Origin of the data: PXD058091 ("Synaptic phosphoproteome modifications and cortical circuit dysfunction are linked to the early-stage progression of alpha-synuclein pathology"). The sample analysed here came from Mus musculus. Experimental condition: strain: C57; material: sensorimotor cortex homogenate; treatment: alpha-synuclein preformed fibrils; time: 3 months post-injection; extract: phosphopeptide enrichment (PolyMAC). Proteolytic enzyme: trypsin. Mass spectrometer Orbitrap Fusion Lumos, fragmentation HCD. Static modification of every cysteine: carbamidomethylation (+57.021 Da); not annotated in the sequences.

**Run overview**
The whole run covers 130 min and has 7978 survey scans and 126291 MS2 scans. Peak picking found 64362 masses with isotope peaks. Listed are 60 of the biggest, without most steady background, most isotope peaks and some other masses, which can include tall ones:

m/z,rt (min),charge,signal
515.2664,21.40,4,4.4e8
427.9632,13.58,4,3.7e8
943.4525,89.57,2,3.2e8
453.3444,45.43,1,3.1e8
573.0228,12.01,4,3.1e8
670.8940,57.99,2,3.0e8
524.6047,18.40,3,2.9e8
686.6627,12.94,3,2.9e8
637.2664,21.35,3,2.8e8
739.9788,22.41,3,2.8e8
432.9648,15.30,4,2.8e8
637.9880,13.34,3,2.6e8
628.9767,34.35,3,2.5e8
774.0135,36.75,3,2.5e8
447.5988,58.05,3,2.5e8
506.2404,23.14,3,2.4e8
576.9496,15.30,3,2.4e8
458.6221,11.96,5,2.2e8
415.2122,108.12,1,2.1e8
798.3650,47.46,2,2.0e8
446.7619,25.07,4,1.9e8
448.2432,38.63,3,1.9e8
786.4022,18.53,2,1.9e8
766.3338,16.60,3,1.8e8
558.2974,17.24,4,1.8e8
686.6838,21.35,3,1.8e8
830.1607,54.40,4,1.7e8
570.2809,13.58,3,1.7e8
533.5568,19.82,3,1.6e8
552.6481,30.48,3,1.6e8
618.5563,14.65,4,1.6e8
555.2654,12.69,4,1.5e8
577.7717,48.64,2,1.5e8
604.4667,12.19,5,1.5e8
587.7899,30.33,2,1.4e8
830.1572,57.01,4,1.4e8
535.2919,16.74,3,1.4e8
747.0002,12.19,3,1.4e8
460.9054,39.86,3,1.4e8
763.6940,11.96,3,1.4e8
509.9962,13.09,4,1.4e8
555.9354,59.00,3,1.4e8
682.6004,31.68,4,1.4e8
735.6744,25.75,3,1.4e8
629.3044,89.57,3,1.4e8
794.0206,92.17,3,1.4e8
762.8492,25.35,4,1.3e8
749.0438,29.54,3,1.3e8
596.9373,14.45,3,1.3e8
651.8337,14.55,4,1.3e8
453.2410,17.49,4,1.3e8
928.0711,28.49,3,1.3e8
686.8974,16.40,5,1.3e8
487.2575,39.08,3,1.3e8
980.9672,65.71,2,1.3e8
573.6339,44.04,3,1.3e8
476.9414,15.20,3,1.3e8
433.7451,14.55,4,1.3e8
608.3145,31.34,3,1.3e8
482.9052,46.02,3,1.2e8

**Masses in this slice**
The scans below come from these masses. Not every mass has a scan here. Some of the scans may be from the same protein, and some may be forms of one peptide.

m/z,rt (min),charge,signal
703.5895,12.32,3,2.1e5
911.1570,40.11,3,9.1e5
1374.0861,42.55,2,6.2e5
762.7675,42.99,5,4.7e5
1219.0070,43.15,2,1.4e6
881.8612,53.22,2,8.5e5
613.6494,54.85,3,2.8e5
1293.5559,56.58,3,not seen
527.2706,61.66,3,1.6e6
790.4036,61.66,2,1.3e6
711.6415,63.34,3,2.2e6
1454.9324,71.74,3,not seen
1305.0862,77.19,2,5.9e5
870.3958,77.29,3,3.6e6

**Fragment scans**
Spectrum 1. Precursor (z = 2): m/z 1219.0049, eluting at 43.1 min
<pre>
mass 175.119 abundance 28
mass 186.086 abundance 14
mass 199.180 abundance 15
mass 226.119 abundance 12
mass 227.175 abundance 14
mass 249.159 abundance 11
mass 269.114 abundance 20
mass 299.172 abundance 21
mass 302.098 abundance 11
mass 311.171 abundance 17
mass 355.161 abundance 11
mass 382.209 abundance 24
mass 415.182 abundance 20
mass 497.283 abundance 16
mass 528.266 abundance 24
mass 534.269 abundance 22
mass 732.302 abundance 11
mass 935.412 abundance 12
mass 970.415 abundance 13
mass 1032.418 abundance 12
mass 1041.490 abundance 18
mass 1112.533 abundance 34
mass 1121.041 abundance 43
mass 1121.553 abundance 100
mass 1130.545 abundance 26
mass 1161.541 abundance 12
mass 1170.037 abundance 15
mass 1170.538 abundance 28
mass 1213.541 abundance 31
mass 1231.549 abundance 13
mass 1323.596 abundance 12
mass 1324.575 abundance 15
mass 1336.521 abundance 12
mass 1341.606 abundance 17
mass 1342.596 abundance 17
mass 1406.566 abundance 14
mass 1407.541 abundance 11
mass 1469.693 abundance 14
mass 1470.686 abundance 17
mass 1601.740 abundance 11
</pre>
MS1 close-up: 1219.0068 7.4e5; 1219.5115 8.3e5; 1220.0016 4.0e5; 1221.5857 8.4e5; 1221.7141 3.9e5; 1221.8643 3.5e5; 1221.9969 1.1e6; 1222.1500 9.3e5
Fragment ions: b2-H2O = 226.119, y2 = 269.114, b3-H2O = 355.161, b6 = 732.302, b9 = 1032.418, b13 = 1406.566
Peptide matches:
- DKEETEGNESSEATS(+79.97)PVNAIYS, 55%
- something else, 45%

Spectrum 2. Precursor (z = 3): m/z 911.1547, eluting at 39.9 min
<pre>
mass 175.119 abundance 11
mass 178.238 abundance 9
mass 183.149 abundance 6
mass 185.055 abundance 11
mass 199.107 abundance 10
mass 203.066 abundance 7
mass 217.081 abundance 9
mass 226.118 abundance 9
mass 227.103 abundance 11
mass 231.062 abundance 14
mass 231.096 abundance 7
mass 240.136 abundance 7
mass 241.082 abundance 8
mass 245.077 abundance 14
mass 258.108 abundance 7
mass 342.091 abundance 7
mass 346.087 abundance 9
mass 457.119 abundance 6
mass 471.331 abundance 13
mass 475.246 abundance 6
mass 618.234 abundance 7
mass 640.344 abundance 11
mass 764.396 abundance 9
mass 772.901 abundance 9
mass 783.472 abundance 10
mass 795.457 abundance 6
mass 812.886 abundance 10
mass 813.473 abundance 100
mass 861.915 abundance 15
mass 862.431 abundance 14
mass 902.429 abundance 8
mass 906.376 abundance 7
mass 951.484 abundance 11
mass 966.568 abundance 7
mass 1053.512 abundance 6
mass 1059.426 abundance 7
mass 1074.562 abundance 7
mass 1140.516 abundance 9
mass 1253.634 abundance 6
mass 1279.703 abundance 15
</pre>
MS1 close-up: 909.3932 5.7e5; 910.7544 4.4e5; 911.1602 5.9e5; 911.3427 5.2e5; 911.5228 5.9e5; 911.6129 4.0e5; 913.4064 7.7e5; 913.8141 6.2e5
Fragment ions: none
Peptide matches: unassigned

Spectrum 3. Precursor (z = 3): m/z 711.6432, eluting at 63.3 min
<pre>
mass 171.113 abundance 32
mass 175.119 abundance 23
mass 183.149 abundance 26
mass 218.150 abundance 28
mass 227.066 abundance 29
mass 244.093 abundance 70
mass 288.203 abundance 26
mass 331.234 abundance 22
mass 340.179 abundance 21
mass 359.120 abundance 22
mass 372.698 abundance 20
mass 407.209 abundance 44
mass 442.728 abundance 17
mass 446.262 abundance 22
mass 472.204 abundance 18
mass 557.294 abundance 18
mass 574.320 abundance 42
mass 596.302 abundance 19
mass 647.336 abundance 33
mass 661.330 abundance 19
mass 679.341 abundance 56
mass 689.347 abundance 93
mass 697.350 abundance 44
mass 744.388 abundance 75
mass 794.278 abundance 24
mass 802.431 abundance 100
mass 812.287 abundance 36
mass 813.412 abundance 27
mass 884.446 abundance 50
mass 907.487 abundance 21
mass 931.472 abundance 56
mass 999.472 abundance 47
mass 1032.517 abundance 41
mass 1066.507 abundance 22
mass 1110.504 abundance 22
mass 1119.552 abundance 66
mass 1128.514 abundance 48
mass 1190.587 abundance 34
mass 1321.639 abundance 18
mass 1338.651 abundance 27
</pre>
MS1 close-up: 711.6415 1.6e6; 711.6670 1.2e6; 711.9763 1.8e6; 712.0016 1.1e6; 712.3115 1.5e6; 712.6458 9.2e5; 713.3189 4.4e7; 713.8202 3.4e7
Fragment ions: y2 = 218.150, b2-NH3 = 227.066, b2 = 244.093, y3 = 331.234, DQD internal = 359.120, y4 = 446.262, LDQD internal = 472.204, y5-NH3 = 557.294, y5 = 574.320, y6 = 689.347, b7-H2O = 794.278, y7 = 802.431, b7 = 812.287, y8 = 931.472, y9 = 1032.517, y10 = 1119.552, y11 = 1190.587, y12 = 1321.639
Peptide matches:
- DQGSYTCMASTELDQDLAK, 99%

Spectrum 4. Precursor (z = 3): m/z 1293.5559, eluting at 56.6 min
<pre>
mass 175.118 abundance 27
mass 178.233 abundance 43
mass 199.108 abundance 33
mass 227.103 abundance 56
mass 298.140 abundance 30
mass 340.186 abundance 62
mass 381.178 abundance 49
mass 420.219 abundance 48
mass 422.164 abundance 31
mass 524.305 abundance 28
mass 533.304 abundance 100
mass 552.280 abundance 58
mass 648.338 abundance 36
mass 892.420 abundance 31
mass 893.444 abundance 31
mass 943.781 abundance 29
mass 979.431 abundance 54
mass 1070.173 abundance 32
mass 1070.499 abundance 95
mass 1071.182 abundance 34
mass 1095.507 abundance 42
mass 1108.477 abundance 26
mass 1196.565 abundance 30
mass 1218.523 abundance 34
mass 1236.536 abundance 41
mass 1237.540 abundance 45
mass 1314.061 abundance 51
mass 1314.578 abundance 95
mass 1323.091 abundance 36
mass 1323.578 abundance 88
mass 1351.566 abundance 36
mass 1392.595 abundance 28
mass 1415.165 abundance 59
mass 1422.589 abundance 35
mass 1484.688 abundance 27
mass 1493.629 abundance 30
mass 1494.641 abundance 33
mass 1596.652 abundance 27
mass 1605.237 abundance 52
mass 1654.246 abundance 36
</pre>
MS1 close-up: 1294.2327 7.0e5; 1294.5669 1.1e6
Fragment ions: y1 = 175.118, PEL internal = 340.186, y4 = 420.219, PELLA internal = 524.305, y5 = 533.304, PPDNK internal = 552.280, y6 = 648.338, y9 = 979.431, y10 = 1108.477, y11-H2O = 1218.523, y11 = 1236.536, y11 iso1 = 1237.540, y25-H2O++ = 1314.061, b13-NH3 = 1314.578, y25++ = 1323.091, y12 = 1351.566, y13 = 1422.589, y14 = 1493.629, y14 iso1 = 1494.641
Peptide matches:
- SNGPT(+79.97)PELLASSPPDNKSPDEATAADQESEDDLSASR, 30%
- SNGPTPELLASS(+79.97)PPDNKSPDEATAADQESEDDLSASR, 30%
- SNGPTPELLASSPPDNKS(+79.97)PDEATAADQESEDDLSASR, 15%
- SNGPTPELLAS(+79.97)SPPDNKSPDEATAADQESEDDLSASR, 5%
- something else, 20%
Same sequence; the site is what is uncertain.

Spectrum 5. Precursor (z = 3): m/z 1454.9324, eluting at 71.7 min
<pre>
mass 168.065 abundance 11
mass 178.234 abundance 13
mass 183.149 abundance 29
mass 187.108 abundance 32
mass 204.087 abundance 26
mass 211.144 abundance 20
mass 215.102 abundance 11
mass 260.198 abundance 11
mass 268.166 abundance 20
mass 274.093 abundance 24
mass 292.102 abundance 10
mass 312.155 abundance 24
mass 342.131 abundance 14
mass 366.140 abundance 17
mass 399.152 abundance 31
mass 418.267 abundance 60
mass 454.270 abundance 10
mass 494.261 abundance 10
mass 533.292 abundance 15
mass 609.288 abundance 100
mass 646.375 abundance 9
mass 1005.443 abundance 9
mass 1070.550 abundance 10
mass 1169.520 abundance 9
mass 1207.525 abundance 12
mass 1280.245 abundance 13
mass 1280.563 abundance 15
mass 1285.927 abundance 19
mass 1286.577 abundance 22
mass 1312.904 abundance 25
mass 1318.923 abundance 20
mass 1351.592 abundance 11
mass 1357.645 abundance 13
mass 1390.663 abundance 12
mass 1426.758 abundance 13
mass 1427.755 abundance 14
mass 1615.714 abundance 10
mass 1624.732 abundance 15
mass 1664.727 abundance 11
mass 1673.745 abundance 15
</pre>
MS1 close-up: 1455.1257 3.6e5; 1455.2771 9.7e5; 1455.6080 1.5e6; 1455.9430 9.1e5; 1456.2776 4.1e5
Fragment ions: a2 = 187.108, b2 = 215.102, y2 = 260.198, PLG internal = 268.166, b3 = 312.155, PED internal = 342.131, GPED internal = 399.152, y4 = 418.267, PLGPE internal = 494.261, y5 = 533.292, PLGPED internal = 609.288, y6 = 646.375, y11-NH3 = 1169.520, y14-H3PO4 = 1426.758, y14-H3PO4 iso1 = 1427.755
Peptide matches:
- DVPLGPEDPKEEDGS(+79.97)FDYS(+79.97)DEDNKPLQGS(+79.97)QTSLDGTIK, 10%
- DVPLGPEDPKEEDGS(+79.97)FDYS(+79.97)DEDNKPLQGSQTS(+79.97)LDGTIK, 5%
- DVPLGPEDPKEEDGS(+79.97)FDY(+79.97)SDEDNKPLQGS(+79.97)QTSLDGTIK, 5%
- DVPLGPEDPKEEDGSFDY(+79.97)S(+79.97)DEDNKPLQGS(+79.97)QTSLDGTIK, 5%
- something else, 75%
Same sequence; the site is what is uncertain.

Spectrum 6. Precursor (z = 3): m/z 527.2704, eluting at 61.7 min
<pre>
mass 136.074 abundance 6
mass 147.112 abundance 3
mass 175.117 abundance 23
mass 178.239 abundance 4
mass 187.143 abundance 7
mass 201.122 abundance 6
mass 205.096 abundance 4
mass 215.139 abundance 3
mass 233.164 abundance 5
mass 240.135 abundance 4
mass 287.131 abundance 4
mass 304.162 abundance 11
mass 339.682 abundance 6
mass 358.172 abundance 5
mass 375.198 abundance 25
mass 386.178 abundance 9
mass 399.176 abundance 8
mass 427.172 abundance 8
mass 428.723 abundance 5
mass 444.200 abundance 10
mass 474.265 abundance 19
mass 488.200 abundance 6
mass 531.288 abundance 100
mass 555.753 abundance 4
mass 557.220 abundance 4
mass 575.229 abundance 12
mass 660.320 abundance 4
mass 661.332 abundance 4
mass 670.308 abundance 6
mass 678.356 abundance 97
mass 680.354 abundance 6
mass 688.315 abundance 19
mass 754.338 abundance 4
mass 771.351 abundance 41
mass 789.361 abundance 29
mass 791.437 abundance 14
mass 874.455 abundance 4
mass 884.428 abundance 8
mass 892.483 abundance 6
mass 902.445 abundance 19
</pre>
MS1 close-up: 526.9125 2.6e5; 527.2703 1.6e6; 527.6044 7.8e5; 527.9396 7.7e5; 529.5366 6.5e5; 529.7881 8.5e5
Fragment ions: y1 = 175.117, LT-CO internal = 187.143, SL internal = 201.122, FG internal = 205.096, LT internal = 215.139, b2-H2O = 240.135, y2-NH3 = 287.131, y2 = 304.162, y6++ = 339.682, y3-NH3 = 358.172, y3 = 375.198, b7-H2O++ = 386.178, y4 = 474.265, b4 = 488.200, y5 = 531.288, b5-H2O = 557.220, b5 = 575.229, a6 = 660.320, y6-NH3 = 661.332, b6-H2O = 670.308, y6 = 678.356, b6 = 688.315, b7-H2O = 771.351, b7 = 789.361, y7 = 791.437, a8 = 874.455, b8-H2O = 884.428, y8 = 892.483, b8 = 902.445
Peptide matches:
- KEDDSLTIFGVAER, 99%

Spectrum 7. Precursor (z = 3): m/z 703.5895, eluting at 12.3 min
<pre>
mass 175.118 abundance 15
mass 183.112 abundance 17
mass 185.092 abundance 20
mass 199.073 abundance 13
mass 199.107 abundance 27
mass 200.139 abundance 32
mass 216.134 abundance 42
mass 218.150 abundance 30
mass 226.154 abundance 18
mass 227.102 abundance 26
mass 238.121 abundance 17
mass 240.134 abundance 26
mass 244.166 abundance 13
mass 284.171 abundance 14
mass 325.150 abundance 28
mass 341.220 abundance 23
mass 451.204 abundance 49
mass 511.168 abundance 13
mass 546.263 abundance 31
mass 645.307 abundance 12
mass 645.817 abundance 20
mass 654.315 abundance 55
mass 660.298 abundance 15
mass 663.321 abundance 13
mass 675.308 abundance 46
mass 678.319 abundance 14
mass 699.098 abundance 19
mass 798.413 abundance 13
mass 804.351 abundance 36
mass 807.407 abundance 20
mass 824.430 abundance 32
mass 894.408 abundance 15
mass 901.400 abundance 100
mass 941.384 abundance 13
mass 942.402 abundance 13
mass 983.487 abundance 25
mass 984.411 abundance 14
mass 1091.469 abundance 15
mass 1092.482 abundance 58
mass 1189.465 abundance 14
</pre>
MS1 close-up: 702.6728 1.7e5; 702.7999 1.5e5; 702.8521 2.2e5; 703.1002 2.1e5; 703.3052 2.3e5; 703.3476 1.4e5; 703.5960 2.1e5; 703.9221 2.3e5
Fragment ions: y1 = 175.118, y9++ = 451.204, y6 = 546.263, y7 = 675.308, y8 = 804.351, y9 = 901.400
Peptide matches:
- RESDES(+79.97)GES(+79.97)APEEGGEGAR, 30%
- RES(+79.97)DES(+79.97)GESAPEEGGEGAR, 30%
- RES(+79.97)DESGES(+79.97)APEEGGEGAR, 25%
Same sequence; the site is what is uncertain.

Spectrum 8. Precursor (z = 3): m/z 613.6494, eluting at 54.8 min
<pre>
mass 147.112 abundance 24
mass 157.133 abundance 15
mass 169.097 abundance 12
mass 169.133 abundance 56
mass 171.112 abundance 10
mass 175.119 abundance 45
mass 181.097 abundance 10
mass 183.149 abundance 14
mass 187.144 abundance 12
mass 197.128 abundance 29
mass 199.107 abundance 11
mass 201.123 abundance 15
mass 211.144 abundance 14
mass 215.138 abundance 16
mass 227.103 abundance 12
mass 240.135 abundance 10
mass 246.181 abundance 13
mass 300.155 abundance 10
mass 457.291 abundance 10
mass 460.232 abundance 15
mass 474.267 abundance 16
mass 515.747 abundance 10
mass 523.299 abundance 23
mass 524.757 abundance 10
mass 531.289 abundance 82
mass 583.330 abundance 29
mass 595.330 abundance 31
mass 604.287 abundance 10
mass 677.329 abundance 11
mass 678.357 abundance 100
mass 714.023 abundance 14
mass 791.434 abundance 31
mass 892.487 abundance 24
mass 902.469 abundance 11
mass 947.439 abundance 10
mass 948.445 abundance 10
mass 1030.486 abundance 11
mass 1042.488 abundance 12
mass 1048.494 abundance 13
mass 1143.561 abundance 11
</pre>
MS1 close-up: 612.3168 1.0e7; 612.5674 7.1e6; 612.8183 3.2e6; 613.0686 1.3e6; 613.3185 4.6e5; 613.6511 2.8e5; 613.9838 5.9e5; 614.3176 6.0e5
Relative to scan 6, the neutral mass is about 259.14 Da heavier. Shared peaks include scan 6's y1, y4, y5, y6, y7 and y8. Moved by the same mass: scan 6's b6 to 947.439 (b8 here), b7 to 1048.494 (b9 here).
Fragment ions: VA internal = 171.112, y1 = 175.119, LT-CO internal = 187.144, LT-H2O internal = 197.128, SL internal = 201.123, LT internal = 215.138, VAE internal = 300.155, y4 = 474.267, b9-H2O++ = 515.747, b9++ = 524.757, y5 = 531.289, y6 = 678.357, y7 = 791.434, y8 = 892.487, b8 = 947.439, b8 iso1 = 948.445, b9-H2O = 1030.486, b9 = 1048.494, b10-H2O = 1143.561
Peptide matches:
- MKKEDDSLTIFGVAER, 90%

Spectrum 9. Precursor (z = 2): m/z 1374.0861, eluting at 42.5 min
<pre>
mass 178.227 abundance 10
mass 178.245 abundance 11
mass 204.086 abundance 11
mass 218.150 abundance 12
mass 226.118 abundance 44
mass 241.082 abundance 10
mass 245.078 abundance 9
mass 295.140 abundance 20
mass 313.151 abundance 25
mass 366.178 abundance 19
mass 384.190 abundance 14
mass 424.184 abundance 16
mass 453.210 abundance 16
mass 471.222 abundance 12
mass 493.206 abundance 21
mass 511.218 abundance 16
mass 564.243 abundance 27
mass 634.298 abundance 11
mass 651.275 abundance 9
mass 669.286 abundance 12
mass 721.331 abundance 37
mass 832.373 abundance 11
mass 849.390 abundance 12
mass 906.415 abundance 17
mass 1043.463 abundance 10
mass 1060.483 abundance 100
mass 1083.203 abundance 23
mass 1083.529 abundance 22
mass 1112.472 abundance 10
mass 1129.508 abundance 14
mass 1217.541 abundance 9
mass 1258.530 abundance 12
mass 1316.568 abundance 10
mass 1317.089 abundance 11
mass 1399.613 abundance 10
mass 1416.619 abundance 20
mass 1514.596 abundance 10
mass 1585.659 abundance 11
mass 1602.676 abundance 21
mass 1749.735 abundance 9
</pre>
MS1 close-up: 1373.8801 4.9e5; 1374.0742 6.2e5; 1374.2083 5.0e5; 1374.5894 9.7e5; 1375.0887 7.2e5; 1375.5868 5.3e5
Fragment ions: y2 = 218.150, PQ internal = 226.118, b3-H2O = 295.140, b3 = 313.151, PQSA internal = 384.190, b4-NH3 = 424.184, PQSAS internal = 471.222, b5-NH3 = 511.218, y5 = 634.298, b7-NH3 = 669.286, y6 = 721.331, y7 = 849.390, y8 = 906.415, y10-NH3 = 1043.463, y10 = 1060.483, y11-H3PO4 = 1129.508, y14-H3PO4 = 1416.619, y14 = 1514.596, y16-H3PO4 = 1602.676
Peptide matches:
- QSPQSASLTFGEGTES(+79.97)PGGQSCQQAK, 98%

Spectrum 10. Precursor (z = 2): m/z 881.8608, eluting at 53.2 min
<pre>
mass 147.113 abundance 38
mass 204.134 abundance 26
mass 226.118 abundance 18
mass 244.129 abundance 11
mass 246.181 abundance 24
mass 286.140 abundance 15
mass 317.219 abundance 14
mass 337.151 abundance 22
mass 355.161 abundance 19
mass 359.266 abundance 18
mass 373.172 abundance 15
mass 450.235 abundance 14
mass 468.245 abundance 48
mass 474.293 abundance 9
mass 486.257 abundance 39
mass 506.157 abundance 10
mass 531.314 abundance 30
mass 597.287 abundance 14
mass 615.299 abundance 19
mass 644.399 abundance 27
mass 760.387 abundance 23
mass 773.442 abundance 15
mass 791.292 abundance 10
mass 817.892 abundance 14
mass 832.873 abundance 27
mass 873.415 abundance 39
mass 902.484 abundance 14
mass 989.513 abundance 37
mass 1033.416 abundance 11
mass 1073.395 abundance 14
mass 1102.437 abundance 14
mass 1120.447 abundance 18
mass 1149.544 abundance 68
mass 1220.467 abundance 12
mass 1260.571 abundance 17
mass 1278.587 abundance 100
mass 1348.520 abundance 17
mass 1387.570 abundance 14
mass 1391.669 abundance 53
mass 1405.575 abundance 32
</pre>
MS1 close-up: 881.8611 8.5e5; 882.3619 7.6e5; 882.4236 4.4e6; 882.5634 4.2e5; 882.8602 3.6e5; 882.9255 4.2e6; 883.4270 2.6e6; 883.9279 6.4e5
Fragment ions: y1 = 147.113, y2 = 204.134, y3 = 317.219, p-H3PO4++ = 832.873, b10-H3PO4 = 1073.395, b11-H3PO4 = 1220.467, b12-H3PO4 = 1348.520
Peptide matches:
- (-17.03)-QSSS(+79.97)SRDDNMFQIGK, 30%
- (-17.03)-QS(+79.97)SSSRDDNMFQIGK, 25%
- (-17.03)-QSSSS(+79.97)RDDNMFQIGK, 20%
- (-17.03)-QSS(+79.97)SSRDDNMFQIGK, 15%
Same sequence; the site is what is uncertain.

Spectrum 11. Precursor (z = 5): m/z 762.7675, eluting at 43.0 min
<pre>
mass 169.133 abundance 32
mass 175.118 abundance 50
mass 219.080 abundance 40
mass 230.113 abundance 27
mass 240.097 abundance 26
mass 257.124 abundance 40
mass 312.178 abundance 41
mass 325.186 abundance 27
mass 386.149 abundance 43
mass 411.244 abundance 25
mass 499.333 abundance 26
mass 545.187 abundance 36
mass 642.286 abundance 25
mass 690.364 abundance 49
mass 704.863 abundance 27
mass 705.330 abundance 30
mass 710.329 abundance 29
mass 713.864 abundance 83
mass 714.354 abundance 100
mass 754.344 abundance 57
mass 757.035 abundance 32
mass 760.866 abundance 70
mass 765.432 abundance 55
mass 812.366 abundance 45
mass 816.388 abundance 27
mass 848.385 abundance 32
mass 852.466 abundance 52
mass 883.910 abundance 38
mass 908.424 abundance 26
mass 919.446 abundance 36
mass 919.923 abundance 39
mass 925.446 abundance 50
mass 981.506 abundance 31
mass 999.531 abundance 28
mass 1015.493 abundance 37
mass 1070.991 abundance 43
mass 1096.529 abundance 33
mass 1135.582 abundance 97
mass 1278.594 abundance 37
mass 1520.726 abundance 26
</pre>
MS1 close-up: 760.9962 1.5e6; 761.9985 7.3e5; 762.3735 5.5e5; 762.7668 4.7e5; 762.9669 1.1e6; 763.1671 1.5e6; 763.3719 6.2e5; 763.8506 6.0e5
Fragment ions: y1 = 175.118, b2 = 230.113, y2 = 312.178, PVQ internal = 325.186, QPC internal = 386.149, PVQQPC internal = 710.329, y12++ = 760.866, y6 = 812.366, y13-NH3++ = 816.388, b15++ = 848.385, b16++ = 883.910, y7-NH3 = 908.424, y7 = 925.446, y9 = 1135.582, y12 = 1520.726
Peptide matches:
- TQAEQEKEHPIESGMAAPVQQPCQPILNEQEHR, 90%

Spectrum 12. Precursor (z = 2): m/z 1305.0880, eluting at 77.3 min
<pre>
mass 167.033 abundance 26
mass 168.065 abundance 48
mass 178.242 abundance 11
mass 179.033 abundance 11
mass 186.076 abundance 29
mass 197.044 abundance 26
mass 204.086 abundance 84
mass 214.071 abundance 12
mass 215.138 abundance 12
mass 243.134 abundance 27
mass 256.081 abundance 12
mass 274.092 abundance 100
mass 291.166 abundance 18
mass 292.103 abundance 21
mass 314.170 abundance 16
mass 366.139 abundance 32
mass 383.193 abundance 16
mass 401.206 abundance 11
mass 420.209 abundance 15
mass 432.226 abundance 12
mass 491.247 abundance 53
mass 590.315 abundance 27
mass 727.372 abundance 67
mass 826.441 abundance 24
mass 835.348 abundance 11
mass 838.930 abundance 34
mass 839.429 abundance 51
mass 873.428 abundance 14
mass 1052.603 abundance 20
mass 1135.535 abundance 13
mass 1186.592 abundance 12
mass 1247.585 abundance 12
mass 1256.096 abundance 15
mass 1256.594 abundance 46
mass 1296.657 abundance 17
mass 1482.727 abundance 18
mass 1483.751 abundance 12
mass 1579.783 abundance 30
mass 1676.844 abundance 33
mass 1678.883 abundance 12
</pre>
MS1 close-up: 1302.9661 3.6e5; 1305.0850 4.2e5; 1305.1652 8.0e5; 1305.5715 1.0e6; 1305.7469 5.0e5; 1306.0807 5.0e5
Fragment ions: a2 = 215.138, b2 = 243.134, y3 = 291.166, b3 = 314.170, b4-H2O = 383.193, b4 = 401.206, y4 = 420.209, y5 = 491.247, y6 = 590.315, y7 = 727.372, y8 = 826.441, b8-H3PO4 = 835.348, y16++ = 838.930, y16++ iso1 = 839.429, y17-H3PO4++ = 873.428, y10 = 1052.603, p-H3PO4++ = 1256.096, y14 = 1482.727, y15 = 1579.783, y16 = 1676.844
Peptide matches:
- LEASYSDS(+79.97)PPGEEDLLVHVAEGSK, 90%
- LEASYS(+79.97)DSPPGEEDLLVHVAEGSK, 5%
Same sequence; the site is what is uncertain.

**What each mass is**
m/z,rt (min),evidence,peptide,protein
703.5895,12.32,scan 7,RESDES(+79.97)GES(+79.97)APEEGGEGAR (site uncertain),Atg9a
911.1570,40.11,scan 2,unassigned,-
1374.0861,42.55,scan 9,QSPQSASLTFGEGTES(+79.97)PGGQSCQQAK,Farp1
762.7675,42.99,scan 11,TQAEQEKEHPIESGMAAPVQQPCQPILNEQEHR,Mprip
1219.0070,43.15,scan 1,DKEETEGNESSEATS(+79.97)PVNAIYS (uncertain),"Nfasc, if the peptide is right"
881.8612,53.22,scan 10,(-17.03)-QSSS(+79.97)SRDDNMFQIGK (site uncertain),Sub1
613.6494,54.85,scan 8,MKKEDDSLTIFGVAER,Nfasc
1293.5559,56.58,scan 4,SNGPT(+79.97)PELLASSPPDNKSPDEATAADQESEDDLSASR (site uncertain),Farp1
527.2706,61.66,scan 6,KEDDSLTIFGVAER,Nfasc
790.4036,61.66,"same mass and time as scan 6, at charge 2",KEDDSLTIFGVAER,Nfasc
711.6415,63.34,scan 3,DQGSYTCMASTELDQDLAK,Nfasc
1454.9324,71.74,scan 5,DVPLGPEDPKEEDGS(+79.97)FDYS(+79.97)DEDNKPLQGS(+79.97)QTSLDGTIK (only a guess),"Nfasc, if the peptide is right"
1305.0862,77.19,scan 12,LEASYSDS(+79.97)PPGEEDLLVHVAEGSK (site uncertain),Atg9a
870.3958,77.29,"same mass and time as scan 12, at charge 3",LEASYSDS(+79.97)PPGEEDLLVHVAEGSK (site uncertain),Atg9a

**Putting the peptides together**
- Scans 3, 6 and 8: 3 peptides of Neurofascin (Nfasc, Q810U3). These scans cover residues 570-604 of its 1240 residues. Scans 1 and 5 may belong here too.
- Scans 4 and 9: 2 peptides of FERM, ARHGEF and pleckstrin domain-containing protein 1 (Farp1, F8VPU2). These scans cover residues 388-413 and 864-900 of its 1048 residues.
- Scans 7 and 12: 2 peptides of Autophagy-related protein 9A (Atg9a, Q68FE2). These scans cover residues 11-34 and 733-751 of its 839 residues.